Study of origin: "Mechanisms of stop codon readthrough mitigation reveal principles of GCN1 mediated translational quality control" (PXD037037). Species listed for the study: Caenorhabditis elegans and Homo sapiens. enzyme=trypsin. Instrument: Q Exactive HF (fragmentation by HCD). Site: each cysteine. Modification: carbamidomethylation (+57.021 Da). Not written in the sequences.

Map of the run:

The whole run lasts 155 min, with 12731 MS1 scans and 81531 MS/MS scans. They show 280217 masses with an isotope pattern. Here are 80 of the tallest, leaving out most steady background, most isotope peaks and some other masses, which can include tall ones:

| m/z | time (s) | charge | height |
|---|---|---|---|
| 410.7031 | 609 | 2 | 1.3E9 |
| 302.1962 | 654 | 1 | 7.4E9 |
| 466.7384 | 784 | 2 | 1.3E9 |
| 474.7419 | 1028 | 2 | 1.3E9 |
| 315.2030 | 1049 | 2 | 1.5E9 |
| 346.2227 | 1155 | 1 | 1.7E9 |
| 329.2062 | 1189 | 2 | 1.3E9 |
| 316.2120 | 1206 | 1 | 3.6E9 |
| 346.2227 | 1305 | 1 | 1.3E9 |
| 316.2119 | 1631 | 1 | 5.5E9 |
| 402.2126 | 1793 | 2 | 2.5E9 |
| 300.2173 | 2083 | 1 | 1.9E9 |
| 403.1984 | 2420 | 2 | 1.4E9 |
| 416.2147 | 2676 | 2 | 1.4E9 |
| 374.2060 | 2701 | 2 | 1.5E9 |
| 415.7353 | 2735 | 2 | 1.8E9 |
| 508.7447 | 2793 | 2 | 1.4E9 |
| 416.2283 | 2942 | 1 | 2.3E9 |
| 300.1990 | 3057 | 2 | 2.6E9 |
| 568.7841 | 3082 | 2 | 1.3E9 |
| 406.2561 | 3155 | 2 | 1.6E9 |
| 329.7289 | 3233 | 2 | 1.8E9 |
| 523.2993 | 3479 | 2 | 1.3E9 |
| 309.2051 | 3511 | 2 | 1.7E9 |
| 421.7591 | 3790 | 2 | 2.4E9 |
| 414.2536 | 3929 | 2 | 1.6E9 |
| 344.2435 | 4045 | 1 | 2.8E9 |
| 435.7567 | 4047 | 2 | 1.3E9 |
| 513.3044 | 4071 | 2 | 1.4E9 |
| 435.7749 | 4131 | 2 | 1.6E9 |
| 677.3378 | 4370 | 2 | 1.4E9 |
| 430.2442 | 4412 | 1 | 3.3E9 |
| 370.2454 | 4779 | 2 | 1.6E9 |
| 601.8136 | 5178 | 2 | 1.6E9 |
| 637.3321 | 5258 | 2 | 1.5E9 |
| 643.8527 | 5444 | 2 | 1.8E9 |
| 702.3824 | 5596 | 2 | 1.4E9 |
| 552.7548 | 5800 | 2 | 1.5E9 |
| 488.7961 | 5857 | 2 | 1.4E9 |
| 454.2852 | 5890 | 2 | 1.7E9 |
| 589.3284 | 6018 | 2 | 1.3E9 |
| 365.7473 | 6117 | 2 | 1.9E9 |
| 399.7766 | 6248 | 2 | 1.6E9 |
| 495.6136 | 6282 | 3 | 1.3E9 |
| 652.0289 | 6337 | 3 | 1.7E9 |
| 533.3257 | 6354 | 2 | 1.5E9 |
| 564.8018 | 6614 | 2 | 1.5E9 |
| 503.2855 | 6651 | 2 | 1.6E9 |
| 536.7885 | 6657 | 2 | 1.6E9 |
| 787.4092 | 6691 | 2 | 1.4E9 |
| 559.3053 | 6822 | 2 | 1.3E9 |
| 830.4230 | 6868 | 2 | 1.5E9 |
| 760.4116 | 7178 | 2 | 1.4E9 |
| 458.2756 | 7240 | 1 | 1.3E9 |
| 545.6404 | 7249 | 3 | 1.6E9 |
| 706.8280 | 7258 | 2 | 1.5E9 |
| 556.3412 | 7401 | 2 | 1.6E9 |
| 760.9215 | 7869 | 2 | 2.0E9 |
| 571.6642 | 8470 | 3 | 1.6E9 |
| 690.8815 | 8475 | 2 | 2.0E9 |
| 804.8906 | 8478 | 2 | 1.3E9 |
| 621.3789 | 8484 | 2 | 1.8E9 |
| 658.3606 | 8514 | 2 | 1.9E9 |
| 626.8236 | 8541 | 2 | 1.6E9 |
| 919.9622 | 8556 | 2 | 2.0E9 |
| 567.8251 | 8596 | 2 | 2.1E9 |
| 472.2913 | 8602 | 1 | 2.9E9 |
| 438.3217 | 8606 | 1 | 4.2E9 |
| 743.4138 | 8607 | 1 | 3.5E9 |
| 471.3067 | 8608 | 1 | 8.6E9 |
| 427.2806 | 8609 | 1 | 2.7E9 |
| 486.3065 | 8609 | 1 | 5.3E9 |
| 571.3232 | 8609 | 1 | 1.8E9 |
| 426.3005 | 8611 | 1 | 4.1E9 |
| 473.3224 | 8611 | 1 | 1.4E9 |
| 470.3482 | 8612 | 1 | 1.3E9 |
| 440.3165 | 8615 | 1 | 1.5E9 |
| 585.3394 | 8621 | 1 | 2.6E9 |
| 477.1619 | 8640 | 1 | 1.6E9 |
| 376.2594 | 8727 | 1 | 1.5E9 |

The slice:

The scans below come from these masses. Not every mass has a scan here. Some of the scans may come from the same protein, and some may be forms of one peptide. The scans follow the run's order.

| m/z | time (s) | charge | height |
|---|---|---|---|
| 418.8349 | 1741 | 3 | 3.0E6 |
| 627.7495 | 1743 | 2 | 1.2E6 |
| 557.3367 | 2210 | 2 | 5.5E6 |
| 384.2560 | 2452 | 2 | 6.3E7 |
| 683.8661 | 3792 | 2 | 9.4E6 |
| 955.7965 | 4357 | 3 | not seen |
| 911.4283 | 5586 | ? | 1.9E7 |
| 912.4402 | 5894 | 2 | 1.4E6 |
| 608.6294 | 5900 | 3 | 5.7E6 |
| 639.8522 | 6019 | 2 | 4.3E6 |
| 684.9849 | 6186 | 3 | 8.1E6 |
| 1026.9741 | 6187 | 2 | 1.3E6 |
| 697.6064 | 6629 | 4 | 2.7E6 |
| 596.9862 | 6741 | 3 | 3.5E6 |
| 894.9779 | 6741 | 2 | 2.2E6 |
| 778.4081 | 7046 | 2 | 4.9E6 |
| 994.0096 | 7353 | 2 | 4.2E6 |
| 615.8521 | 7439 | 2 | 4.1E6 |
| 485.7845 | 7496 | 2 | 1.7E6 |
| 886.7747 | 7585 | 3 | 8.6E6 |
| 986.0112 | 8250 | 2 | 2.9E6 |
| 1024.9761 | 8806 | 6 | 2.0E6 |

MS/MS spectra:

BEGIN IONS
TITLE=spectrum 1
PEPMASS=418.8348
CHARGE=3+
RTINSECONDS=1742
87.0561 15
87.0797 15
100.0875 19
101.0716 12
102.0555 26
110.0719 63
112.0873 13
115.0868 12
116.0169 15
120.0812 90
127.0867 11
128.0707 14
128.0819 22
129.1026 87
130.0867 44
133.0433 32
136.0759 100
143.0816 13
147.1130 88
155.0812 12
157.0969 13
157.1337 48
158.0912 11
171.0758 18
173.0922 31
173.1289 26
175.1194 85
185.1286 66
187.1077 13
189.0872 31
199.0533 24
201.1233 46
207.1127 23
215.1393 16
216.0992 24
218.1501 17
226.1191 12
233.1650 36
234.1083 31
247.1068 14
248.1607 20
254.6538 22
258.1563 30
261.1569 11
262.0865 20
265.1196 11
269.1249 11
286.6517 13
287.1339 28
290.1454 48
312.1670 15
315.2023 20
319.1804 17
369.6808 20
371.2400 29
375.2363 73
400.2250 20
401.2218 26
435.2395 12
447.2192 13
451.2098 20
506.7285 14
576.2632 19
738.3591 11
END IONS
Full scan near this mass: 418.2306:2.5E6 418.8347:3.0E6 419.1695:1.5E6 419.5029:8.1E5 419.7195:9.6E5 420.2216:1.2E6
Interpretation: CEYDDHIM(ox)R, probability 0.90
Source protein: NADH dehydrogenase [ubiquinone] 1 beta subcomplex subunit 7 (ndub-7, P90789)
Labelled peaks: 175.1194 (y1), 435.2395 (y3), 286.6517 (y4++), 158.0912 (y1-NH3), 258.1563 (y2-CH4SO), 371.2400 (y3-CH4SO), 254.6538 (y4-CH4SO++), 133.0433 (a1), 262.0865 (a2), 102.0555 (immonium E), 110.0719 (immonium H), 112.0873 (immonium R-NH3), 136.0759 (immonium Y)

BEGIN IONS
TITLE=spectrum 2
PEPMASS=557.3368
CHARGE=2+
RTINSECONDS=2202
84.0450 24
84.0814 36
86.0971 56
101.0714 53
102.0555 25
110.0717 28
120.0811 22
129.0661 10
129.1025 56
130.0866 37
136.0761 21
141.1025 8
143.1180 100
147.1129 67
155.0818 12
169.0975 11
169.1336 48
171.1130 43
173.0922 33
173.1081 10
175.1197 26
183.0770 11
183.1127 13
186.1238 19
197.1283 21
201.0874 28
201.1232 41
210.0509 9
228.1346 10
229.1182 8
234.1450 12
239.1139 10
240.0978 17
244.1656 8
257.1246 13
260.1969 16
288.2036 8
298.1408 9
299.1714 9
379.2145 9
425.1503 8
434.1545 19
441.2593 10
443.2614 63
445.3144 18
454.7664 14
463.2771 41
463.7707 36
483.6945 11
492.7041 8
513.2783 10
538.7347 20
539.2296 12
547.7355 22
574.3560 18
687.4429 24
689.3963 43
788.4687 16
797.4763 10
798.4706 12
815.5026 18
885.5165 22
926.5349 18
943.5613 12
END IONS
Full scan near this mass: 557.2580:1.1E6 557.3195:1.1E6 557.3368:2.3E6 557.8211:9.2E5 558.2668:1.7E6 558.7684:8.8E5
Interpretation: unidentified

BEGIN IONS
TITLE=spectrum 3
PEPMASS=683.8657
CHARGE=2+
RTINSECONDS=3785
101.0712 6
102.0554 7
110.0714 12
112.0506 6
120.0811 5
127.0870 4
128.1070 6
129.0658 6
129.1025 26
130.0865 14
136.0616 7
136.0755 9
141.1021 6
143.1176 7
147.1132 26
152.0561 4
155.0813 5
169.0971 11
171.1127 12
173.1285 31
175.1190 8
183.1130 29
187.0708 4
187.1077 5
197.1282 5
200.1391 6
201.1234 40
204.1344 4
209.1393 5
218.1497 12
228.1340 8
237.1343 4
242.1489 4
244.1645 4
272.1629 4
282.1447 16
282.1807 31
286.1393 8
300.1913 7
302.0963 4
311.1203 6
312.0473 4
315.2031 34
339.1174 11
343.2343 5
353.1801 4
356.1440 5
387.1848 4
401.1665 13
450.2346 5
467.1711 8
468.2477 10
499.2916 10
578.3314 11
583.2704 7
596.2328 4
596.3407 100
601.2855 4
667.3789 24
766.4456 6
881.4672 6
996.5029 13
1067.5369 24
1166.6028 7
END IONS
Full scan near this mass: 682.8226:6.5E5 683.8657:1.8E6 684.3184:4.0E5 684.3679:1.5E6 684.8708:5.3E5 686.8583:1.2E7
Interpretation: VTVADDVAPP(ox)APAK, probability 0.65 or VTVADDVAP(ox)PAPAK, probability 0.05
Source protein: Thioredoxin domain-containing protein (CELE_D2092.4, P91194), if the peptide is right
Labelled peaks (top candidate): 147.1132 (y1), 218.1497 (y2), 315.2031 (y3), 499.2916 (y5), 596.3407 (y6), 667.3789 (y7), 766.4456 (y8), 881.4672 (y9), 996.5029 (y10), 1067.5369 (y11), 1166.6028 (y12), 201.1234 (b2), 300.1913 (b3), 601.2855 (b6), 129.1025 (y1-H2O), 130.0865 (y1-NH3), 200.1391 (y2-H2O), 183.1130 (b2-H2O), 282.1807 (b3-H2O), 468.2477 (b5-H2O), 583.2704 (b6-H2O), 173.1285 (a2), 141.1021 (int AP-CO), 143.1176 (int VA-CO), 169.0971 (int AP), 171.1127 (int VA), 187.0708 (int AD), 272.1629 (int TVA), 282.1447 (int APP(ox)), 286.1393 (int VAD), 302.0963 (int ADD), 353.1801 (int APP(ox)A), 387.1848 (int TVAD), 401.1665 (int VADD), 450.2346 (int PP(ox)APA)

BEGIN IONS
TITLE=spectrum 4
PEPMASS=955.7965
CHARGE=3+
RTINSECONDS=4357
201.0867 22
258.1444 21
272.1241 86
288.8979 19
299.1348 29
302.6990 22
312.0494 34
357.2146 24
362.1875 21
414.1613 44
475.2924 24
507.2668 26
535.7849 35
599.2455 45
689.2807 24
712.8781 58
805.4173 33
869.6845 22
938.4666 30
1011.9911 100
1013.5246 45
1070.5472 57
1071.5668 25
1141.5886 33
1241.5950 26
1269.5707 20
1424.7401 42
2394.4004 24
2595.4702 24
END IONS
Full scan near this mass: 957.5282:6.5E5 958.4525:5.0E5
Interpretation: VGDIGDQGTP(ox)GQDGQP(ox)GLAGPP(ox)GRDGLTGK, probability 0.35
Source protein: Cuticle collagen dpy-5 (dpy-5, P91285), if the peptide is right
Labelled peaks: 475.2924 (y5), 1013.5246 (y10), 507.2668 (y10++), 1070.5472 (y11), 535.7849 (y11++), 1141.5886 (y12), 1424.7401 (y15), 712.8781 (y15++), 805.4173 (y17++), 1011.9911 (y21++), 272.1241 (b3), 299.1348 (int P(ox)GQ), 414.1613 (int P(ox)GQD)

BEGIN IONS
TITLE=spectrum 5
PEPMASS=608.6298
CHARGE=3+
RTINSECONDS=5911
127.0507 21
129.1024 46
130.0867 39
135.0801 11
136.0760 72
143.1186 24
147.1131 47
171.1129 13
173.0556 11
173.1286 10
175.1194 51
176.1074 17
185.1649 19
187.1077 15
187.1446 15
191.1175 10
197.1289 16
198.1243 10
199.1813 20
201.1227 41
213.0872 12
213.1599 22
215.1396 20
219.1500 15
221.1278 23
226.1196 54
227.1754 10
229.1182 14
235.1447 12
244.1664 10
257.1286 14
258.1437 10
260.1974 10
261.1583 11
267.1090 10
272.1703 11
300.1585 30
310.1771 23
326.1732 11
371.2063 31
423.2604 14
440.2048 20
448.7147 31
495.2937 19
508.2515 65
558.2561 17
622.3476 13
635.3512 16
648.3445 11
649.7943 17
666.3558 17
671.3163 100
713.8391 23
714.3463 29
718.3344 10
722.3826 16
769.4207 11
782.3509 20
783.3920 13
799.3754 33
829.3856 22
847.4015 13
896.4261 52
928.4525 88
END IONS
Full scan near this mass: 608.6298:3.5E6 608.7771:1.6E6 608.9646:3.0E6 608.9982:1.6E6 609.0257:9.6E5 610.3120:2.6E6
Interpretation: VDRPPTFDPQYGFER, probability 0.99
Source protein: NADH dehydrogenase [ubiquinone] 1 beta subcomplex subunit 7 (ndub-7, P90789)
Labelled peaks: 175.1194 (y1), 226.1196 (y3++), 508.2515 (y4), 671.3163 (y5), 799.3754 (y6), 896.4261 (y7), 448.7147 (y7++), 371.2063 (b3), 666.3558 (b6), 928.4525 (b8), 782.3509 (y6-NH3), 440.2048 (y7-NH3++), 718.3344 (y12-H2O++), 648.3445 (b6-H2O), 187.1077 (a2), 213.0872 (int DP), 558.2561 (int PPTFD), 136.0760 (immonium Y)

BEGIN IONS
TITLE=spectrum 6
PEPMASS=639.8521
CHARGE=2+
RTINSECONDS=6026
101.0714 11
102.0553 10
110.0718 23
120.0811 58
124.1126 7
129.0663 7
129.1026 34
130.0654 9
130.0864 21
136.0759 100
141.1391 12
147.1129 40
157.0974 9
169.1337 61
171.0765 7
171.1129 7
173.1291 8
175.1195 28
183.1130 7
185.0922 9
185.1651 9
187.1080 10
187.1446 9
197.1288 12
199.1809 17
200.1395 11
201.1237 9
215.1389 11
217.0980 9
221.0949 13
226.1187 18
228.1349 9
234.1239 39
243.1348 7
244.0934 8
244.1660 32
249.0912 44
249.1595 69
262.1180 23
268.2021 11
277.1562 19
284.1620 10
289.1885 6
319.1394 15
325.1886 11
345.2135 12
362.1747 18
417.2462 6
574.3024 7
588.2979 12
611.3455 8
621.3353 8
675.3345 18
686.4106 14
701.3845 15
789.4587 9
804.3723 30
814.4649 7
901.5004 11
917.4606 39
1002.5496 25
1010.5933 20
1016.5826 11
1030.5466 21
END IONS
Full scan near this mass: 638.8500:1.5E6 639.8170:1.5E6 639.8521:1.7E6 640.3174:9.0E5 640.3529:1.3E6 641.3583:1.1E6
Interpretation: LYTSLLNETPK, probability 0.99
Source protein: Sphingomyelin phosphodiesterase 4 (CELE_R05D11.9, Q95ZR2)
Labelled peaks: 147.1129 (y1), 244.1660 (y2), 345.2135 (y3), 588.2979 (y5), 701.3845 (y6), 814.4649 (y7), 901.5004 (y8), 1002.5496 (y9), 277.1562 (b2), 129.1026 (y1-H2O), 130.0864 (y1-NH3), 574.3024 (y10-H2O++), 917.4606 (b8-NH3), 249.1595 (a2), 102.0553 (immonium E), 136.0759 (immonium Y)
Probable second peptide in the scan: M(ox)TLLEEELER [z=2] - 175.1195 (y1), 249.0912 (b2), 362.1747 (b3), 417.2462 (y3), 675.3345 (y5), 804.3723 (y6), 1030.5466 (y8)

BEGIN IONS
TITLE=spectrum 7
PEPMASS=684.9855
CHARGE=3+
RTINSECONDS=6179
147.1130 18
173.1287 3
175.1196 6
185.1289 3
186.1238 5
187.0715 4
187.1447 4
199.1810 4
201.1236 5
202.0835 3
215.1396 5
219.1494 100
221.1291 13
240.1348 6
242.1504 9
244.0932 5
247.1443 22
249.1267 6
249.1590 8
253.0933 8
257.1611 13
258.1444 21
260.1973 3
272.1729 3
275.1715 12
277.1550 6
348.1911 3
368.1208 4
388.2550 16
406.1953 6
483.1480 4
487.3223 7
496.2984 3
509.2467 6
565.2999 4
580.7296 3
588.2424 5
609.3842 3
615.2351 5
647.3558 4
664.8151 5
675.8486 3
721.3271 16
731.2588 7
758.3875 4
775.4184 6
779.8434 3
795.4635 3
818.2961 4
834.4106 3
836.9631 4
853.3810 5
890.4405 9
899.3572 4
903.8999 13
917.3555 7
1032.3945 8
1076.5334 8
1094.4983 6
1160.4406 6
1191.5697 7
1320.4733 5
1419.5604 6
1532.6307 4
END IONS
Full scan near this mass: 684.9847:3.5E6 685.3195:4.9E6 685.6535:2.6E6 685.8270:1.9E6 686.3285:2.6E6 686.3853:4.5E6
Interpretation: FVTFDDHDSVDQCVLQK, probability 0.99
Source protein: Heterogeneous nuclear ribonucleoprotein A1 (hrpa-1, Q22037)
Labelled peaks: 147.1130 (y1), 275.1715 (y2), 388.2550 (y3), 487.3223 (y4), 647.3558 (y5), 775.4184 (y6), 890.4405 (y7), 1076.5334 (y9), 1191.5697 (y10), 664.8151 (y11++), 779.8434 (y13++), 853.3810 (y14++), 903.8999 (y15++), 247.1443 (b2), 348.1911 (b3), 257.1611 (y2-H2O), 258.1444 (y2-NH3), 758.3875 (y6-NH3), 219.1494 (a2), 173.1287 (int VT-CO), 201.1236 (int VT), 242.1504 (int LQ), 244.0932 (int DQ), 253.0933 (int DH), 368.1208 (int DDH), 483.1480 (int DDHD)

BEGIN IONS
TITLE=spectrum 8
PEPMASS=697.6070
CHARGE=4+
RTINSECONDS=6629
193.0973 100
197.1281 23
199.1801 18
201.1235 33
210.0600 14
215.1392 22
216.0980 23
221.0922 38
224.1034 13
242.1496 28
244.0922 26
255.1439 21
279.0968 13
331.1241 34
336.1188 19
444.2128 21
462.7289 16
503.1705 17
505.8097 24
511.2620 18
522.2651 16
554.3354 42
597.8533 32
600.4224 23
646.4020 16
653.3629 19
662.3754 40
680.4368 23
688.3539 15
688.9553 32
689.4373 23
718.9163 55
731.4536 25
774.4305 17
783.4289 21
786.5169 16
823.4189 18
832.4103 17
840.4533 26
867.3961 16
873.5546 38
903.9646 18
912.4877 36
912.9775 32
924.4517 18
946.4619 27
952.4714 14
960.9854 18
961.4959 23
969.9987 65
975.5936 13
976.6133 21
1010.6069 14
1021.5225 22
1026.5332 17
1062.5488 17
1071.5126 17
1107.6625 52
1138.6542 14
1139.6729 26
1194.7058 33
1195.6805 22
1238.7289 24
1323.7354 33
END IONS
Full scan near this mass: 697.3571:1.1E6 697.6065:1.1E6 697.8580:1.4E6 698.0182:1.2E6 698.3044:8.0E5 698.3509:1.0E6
Interpretation: GYDSAGIAIDGSNEIESPHSSVALLRK as its M+1 isotope, probability 0.99
Source protein: glutamine--fructose-6-phosphate transaminase (isomerizing) (gfat-1, Q19130)
Labelled peaks: 600.4224 (y5), 786.5169 (y7), 873.5546 (y8), 1010.6069 (y9), 505.8097 (y9++), 1107.6625 (y10), 554.3354 (y10++), 1194.7058 (y11), 597.8533 (y11++), 1323.7354 (y12), 662.3754 (y12++), 718.9163 (y13++), 783.4289 (y14++), 840.4533 (y15++), 912.4877 (y17++), 969.9987 (y18++), 1026.5332 (y19++), 221.0922 (b2), 336.1188 (b3), 653.3629 (y12-H2O++), 774.4305 (y14-H2O++), 903.9646 (y17-NH3++), 960.9854 (y18-H2O++), 961.4959 (y18-NH3++), 193.0973 (a2), 216.0980 (int SAG), 242.1496 (int AGI), 244.0922 (int NE), 279.0968 (int YD), 331.1241 (int SNE), 444.2128 (int SNEI)

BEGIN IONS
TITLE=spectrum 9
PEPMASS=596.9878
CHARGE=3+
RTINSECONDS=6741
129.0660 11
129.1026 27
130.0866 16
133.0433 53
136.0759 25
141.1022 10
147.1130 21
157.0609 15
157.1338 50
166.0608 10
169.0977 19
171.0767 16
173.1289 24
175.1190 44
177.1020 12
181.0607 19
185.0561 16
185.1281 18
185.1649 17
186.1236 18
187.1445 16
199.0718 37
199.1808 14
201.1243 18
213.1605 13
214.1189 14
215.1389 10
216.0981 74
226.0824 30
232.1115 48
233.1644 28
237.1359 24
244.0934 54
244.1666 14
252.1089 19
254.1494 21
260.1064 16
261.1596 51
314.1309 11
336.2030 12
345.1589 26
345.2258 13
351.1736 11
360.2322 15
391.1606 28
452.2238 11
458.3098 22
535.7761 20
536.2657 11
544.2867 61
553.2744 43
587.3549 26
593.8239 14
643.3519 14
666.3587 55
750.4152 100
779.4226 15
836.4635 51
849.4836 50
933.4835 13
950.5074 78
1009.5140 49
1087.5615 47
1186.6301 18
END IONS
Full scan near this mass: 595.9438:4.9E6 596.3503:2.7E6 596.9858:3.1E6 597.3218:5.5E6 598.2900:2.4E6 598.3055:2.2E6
Interpretation: NEFLVVHNGIITNYR, probability 0.99
Source protein: glutamine--fructose-6-phosphate transaminase (isomerizing) (gfat-1, Q19130)
Labelled peaks: 175.1190 (y1), 452.2238 (y3), 553.2744 (y4), 666.3587 (y5), 836.4635 (y7), 950.5074 (y8), 1087.5615 (y9), 544.2867 (y9++), 1186.6301 (y10), 593.8239 (y10++), 643.3519 (y11++), 244.0934 (b2), 391.1606 (b3), 933.4835 (y8-NH3), 535.7761 (y9-NH3++), 226.0824 (b2-H2O), 216.0981 (a2), 336.2030 (int VVH), 136.0759 (immonium Y)

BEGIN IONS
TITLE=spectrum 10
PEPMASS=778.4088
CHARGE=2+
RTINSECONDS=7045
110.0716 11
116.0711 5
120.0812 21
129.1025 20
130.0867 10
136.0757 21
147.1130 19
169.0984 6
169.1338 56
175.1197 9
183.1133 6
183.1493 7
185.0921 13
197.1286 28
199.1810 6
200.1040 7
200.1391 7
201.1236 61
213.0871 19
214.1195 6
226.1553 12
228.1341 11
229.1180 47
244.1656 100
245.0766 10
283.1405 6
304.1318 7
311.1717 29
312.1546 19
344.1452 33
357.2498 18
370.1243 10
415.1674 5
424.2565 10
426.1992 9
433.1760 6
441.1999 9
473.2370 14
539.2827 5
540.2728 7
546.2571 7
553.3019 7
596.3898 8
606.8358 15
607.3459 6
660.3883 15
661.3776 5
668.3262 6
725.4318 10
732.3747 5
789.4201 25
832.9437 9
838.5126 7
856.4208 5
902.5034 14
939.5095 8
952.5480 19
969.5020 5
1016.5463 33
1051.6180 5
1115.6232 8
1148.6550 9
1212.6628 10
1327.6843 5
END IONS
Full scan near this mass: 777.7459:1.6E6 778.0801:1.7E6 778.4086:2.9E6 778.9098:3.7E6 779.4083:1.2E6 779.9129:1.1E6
Interpretation: VEDPVNLEGM(ox)VLPK, probability 0.99
Source protein: Piwi domain-containing protein (ppw-1, Q86NJ8)
Labelled peaks: 147.1130 (y1), 244.1656 (y2), 357.2498 (y3), 789.4201 (y7), 902.5034 (y8), 1016.5463 (y9), 1115.6232 (y10), 1212.6628 (y11), 606.8358 (y11++), 1327.6843 (y12), 229.1180 (b2), 344.1452 (b3), 441.1999 (b4), 540.2728 (b5), 129.1025 (y1-H2O), 130.0867 (y1-NH3), 226.1553 (y2-H2O), 952.5480 (y9-CH4SO), 1051.6180 (y10-CH4SO), 201.1236 (a2), 169.1338 (int PV-CO), 185.0921 (int DP-CO), 197.1286 (int PV), 200.1391 (int NL-CO), 213.0871 (int DP), 214.1195 (int VN), 228.1341 (int NL), 245.0766 (int ED), 304.1318 (int GM(ox)V), 311.1717 (int PVN), 312.1546 (int DPV), 424.2565 (int PVNL), 426.1992 (int DPVN), 433.1760 (int EGM(ox)V), 553.3019 (int PVNLE)

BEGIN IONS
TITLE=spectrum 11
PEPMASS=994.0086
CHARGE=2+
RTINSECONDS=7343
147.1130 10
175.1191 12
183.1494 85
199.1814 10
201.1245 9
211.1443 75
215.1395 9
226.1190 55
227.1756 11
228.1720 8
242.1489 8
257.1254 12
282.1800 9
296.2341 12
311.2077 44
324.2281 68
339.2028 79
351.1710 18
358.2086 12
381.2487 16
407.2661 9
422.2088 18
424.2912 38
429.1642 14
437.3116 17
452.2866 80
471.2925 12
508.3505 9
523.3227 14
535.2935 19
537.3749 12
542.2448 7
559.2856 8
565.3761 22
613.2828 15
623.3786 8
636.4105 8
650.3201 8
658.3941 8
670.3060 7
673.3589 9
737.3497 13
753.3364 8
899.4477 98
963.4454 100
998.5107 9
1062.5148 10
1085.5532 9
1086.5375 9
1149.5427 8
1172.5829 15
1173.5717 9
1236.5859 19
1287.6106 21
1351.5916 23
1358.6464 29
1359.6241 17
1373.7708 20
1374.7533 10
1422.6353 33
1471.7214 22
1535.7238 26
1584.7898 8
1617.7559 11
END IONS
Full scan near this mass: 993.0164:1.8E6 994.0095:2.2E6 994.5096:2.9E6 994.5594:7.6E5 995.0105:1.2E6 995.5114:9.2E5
Interpretation: GAPIIIADSSVPESDLAGM(ox)K, probability 0.99
Source protein: a variant or close relative of glutamine--fructose-6-phosphate transaminase (isomerizing) (gfat-1, Q19130)
Labelled peaks: 147.1130 (y1), 351.1710 (y3), 422.2088 (y4), 535.2935 (y5), 650.3201 (y6), 737.3497 (y7), 963.4454 (y9), 1062.5148 (y10), 1149.5427 (y11), 1236.5859 (y12), 1351.5916 (y13), 1422.6353 (y14), 1535.7238 (y15), 226.1190 (b3), 339.2028 (b4), 452.2866 (b5), 565.3761 (b6), 636.4105 (b7), 358.2086 (y4-CH4SO), 471.2925 (y5-CH4SO), 899.4477 (y9-CH4SO), 998.5107 (y10-CH4SO), 1085.5532 (y11-CH4SO), 1172.5829 (y12-CH4SO), 1287.6106 (y13-CH4SO), 1358.6464 (y14-CH4SO), 1471.7214 (y15-CH4SO), 311.2077 (a4), 424.2912 (a5), 537.3749 (a6), 242.1489 (int LAG), 282.1800 (int API), 324.2281 (int PII), 429.1642 (int PESD), 437.3116 (int PIII), 508.3505 (int PIIIA), 542.2448 (int PESDL), 613.2828 (int PESDLA), 623.3786 (int PIIIAD)

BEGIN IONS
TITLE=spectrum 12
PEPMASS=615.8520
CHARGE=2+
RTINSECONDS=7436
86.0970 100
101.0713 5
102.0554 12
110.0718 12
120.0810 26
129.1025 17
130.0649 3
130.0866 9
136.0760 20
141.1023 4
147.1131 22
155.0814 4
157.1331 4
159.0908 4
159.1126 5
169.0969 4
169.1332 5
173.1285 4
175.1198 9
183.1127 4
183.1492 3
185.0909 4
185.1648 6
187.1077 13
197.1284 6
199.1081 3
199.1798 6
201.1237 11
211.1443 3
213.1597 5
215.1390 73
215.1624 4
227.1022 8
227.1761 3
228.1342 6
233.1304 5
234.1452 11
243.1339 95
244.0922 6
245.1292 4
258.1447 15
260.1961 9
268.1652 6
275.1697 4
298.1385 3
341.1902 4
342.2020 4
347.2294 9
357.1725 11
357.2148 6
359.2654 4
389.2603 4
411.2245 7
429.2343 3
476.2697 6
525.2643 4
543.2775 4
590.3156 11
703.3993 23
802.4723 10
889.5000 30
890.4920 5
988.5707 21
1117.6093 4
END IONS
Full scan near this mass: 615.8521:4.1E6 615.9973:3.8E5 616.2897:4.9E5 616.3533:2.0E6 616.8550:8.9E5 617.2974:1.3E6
Interpretation: LEVSVLNELSK, probability 0.99
Source protein: non-specific serine/threonine protein kinase (ttbk-8.2, Q18553)
Labelled peaks: 147.1131 (y1), 234.1452 (y2), 347.2294 (y3), 476.2697 (y4), 590.3156 (y5), 703.3993 (y6), 802.4723 (y7), 889.5000 (y8), 988.5707 (y9), 1117.6093 (y10), 243.1339 (b2), 342.2020 (b3), 429.2343 (b4), 129.1025 (y1-H2O), 130.0866 (y1-NH3), 411.2245 (b4-H2O), 215.1390 (a2), 159.1126 (int VS-CO), 169.0969 (int VS-H2O), 173.1285 (int LS-CO), 183.1127 (int LS-H2O), 185.1648 (int VL-CO), 187.1077 (int VS), 201.1237 (int LS), 213.1597 (int VL), 228.1342 (int LN), 244.0922 (int NE), 86.0970 (immonium L/I), 102.0554 (immonium E)

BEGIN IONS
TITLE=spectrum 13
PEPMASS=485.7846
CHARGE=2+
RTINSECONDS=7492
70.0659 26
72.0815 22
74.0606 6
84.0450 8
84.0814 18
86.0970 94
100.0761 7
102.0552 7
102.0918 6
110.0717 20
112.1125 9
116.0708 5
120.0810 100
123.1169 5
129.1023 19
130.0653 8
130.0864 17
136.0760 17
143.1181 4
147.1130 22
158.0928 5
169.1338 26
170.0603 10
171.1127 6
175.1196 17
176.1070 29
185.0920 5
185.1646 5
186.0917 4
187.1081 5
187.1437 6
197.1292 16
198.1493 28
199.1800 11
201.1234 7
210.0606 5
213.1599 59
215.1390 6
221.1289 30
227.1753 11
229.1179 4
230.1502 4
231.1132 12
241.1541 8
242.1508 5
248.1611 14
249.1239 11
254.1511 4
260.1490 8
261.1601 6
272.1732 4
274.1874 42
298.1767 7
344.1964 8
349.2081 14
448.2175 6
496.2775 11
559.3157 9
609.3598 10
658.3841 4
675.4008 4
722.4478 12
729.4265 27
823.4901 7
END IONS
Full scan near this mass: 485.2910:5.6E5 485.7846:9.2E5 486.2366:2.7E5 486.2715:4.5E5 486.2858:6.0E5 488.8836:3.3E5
Interpretation: FTLIFTTK, probability 0.99
Source protein: Piwi domain-containing protein (ppw-1, Q86NJ8)
Labelled peaks: 147.1130 (y1), 248.1611 (y2), 349.2081 (y3), 496.2775 (y4), 609.3598 (y5), 722.4478 (y6), 823.4901 (y7), 249.1239 (b2), 129.1023 (y1-H2O), 130.0864 (y1-NH3), 230.1502 (y2-H2O), 231.1132 (b2-H2O), 344.1964 (b3-H2O), 221.1289 (a2), 74.0606 (immonium T), 84.0814 (immonium K-NH3), 86.0970 (immonium L/I), 120.0810 (immonium F)

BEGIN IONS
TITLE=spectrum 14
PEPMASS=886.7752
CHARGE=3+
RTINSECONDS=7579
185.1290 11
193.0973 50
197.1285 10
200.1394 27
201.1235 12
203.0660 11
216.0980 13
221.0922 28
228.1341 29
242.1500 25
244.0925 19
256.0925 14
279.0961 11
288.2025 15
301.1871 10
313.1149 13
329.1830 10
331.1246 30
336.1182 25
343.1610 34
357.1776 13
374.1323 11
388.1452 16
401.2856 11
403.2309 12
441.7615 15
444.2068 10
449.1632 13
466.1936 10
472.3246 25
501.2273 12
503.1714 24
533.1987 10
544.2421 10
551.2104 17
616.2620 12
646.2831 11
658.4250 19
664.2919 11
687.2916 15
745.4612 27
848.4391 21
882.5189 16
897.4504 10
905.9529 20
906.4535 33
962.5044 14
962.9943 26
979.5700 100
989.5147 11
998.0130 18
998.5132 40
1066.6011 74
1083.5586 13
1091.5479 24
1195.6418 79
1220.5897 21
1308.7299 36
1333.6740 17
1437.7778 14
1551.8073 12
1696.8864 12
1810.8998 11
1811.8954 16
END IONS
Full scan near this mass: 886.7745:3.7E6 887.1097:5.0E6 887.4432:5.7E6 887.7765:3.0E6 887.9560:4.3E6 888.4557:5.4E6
Interpretation: GYDSAGIAIDGSNEIESPHSSVALLR, probability 0.99
Source protein: glutamine--fructose-6-phosphate transaminase (isomerizing) (gfat-1, Q19130)
Labelled peaks: 288.2025 (y2), 401.2856 (y3), 472.3246 (y4), 658.4250 (y6), 745.4612 (y7), 882.5189 (y8), 441.7615 (y8++), 979.5700 (y9), 1066.6011 (y10), 1195.6418 (y11), 1308.7299 (y12), 1437.7778 (y13), 1551.8073 (y14), 848.4391 (y16++), 1810.8998 (y17), 905.9529 (y17++), 962.5044 (y18++), 998.0130 (y19++), 221.0922 (b2), 336.1182 (b3), 551.2104 (b6), 664.2919 (b7), 533.1987 (b6-H2O), 646.2831 (b7-H2O), 193.0973 (a2), 185.1290 (int IA), 203.0660 (int DS), 216.0980 (int SAG), 242.1500 (int AGI), 244.0925 (int NE), 279.0961 (int YD), 313.1149 (int SNE-H2O), 329.1830 (int SAGI), 331.1246 (int SNE), 357.1776 (int NEI), 374.1323 (int DGSN), 388.1452 (int GSNE), 444.2068 (int SNEI), 906.4535 (y17++ 13C), 998.5132 (y19++ 13C), 1811.8954 (y17 13C)

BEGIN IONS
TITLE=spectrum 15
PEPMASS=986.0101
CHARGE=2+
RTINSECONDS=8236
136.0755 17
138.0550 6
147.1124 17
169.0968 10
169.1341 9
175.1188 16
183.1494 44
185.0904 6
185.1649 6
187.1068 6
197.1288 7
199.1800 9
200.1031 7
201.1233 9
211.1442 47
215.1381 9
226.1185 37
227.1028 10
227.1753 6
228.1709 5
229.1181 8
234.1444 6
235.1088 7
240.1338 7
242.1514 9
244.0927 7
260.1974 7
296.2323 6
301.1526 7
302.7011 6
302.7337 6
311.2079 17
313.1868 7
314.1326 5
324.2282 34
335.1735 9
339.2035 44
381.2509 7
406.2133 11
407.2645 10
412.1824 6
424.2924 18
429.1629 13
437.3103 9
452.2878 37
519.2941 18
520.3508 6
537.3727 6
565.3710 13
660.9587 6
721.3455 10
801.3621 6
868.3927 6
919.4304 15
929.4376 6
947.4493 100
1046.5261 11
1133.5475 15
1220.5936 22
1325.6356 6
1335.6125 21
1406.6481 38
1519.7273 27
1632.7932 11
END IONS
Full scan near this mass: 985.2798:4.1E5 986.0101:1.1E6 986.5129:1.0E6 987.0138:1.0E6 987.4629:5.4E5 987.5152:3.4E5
Against scan 11, this peptide measures about 16.00 Da lighter. Recurring here: that scan's b3, b4, b5, b6 and y1. Moved by the same mass: that scan's y3 to 335.1735, y4 to 406.2133, y5 to 519.2941, y7 to 721.3455, y9 to 947.4493.
Interpretation: GAPIIIADSSVPESDLAGMK, probability 0.99
Source protein: a variant or close relative of glutamine--fructose-6-phosphate transaminase (isomerizing) (gfat-1, Q19130)
Labelled peaks: 147.1124 (y1), 335.1735 (y3), 406.2133 (y4), 519.2941 (y5), 721.3455 (y7), 947.4493 (y9), 1046.5261 (y10), 1133.5475 (y11), 1220.5936 (y12), 1335.6125 (y13), 1406.6481 (y14), 1519.7273 (y15), 1632.7932 (y16), 226.1185 (b3), 339.2035 (b4), 452.2878 (b5), 565.3710 (b6), 929.4376 (y9-H2O), 311.2079 (a4), 424.2924 (a5), 537.3727 (a6), 169.0968 (int AP), 169.1341 (int VP-CO), 183.1494 (int PI-CO), 187.1068 (int SV), 197.1288 (int VP), 199.1800 (int II-CO), 201.1233 (int DL-CO), 211.1442 (int PI), 227.1028 (int PE), 227.1753 (int II), 229.1181 (int DL), 242.1514 (int LAG), 314.1326 (int PES), 324.2282 (int PII), 429.1629 (int PESD), 437.3103 (int PIII)

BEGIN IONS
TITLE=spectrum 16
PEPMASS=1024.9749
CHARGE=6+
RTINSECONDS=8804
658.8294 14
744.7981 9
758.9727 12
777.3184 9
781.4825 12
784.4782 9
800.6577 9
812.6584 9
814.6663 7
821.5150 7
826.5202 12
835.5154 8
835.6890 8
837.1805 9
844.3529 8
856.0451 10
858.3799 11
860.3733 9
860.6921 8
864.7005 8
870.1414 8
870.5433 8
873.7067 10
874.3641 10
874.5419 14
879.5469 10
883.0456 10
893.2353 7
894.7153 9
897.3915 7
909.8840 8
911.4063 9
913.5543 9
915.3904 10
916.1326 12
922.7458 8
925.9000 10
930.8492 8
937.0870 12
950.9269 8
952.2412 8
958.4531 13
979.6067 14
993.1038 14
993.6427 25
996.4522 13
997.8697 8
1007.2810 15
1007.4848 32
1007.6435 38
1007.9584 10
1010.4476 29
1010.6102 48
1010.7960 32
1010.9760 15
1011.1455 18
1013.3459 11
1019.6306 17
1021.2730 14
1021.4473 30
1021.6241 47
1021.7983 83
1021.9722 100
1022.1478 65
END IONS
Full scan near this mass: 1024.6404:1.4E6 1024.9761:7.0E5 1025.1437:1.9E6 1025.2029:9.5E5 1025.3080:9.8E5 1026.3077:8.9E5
Interpretation: not identified

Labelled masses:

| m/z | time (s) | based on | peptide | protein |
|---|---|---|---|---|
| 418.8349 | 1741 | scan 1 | CEYDDHIM(ox)R | ndub-7 |
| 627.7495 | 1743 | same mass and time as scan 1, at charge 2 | CEYDDHIM(ox)R | ndub-7 |
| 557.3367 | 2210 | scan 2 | not assigned | - |
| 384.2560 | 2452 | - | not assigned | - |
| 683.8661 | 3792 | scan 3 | VTVADDVAPP(ox)APAK (uncertain) | Thioredoxin domain-containing protein (P91194), if the peptide is right |
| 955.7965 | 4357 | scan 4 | VGDIGDQGTP(ox)GQDGQP(ox)GLAGPP(ox)GRDGLTGK (only a guess) | dpy-5, if the peptide is right |
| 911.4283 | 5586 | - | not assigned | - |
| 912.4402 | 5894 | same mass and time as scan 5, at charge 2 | VDRPPTFDPQYGFER | ndub-7 |
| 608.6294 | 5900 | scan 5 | VDRPPTFDPQYGFER | ndub-7 |
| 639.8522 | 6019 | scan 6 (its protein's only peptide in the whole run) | LYTSLLNETPK | Sphingomyelin phosphodiesterase 4 (Q95ZR2) (rests on one peptide) |
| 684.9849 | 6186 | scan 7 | FVTFDDHDSVDQCVLQK | hrpa-1 |
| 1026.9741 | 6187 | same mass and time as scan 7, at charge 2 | FVTFDDHDSVDQCVLQK | hrpa-1 |
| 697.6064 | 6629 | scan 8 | GYDSAGIAIDGSNEIESPHSSVALLRK as its M+1 isotope | gfat-1 |
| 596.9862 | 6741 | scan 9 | NEFLVVHNGIITNYR | gfat-1 |
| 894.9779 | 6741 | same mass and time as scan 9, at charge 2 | NEFLVVHNGIITNYR | gfat-1 |
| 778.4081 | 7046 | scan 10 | VEDPVNLEGM(ox)VLPK | ppw-1 |
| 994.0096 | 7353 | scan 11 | GAPIIIADSSVPESDLAGM(ox)K | a variant or close relative of gfat-1 |
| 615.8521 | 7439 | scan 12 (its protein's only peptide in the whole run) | LEVSVLNELSK | ttbk-8.2 (rests on one peptide) |
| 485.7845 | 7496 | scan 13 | FTLIFTTK | ppw-1 |
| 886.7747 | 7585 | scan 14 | GYDSAGIAIDGSNEIESPHSSVALLR | gfat-1 |
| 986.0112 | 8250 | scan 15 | GAPIIIADSSVPESDLAGMK | a variant or close relative of gfat-1 |
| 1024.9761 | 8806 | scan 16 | not assigned | - |

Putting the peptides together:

- Scans 1 and 5: 2 peptides of NADH dehydrogenase [ubiquinone] 1 beta subcomplex subunit 7 (ndub-7, P90789). These scans cover residues 21-35 and 94-102 of its 123 residues.
- Scans 8, 9, 11, 14 and 15: 4 peptides of glutamine--fructose-6-phosphate transaminase (isomerizing) (gfat-1, Q19130) or of its close relatives.
- Scans 10 and 13: 2 peptides of Piwi domain-containing protein (ppw-1, Q86NJ8). These scans cover residues 442-455 and 795-802 of its 887 residues.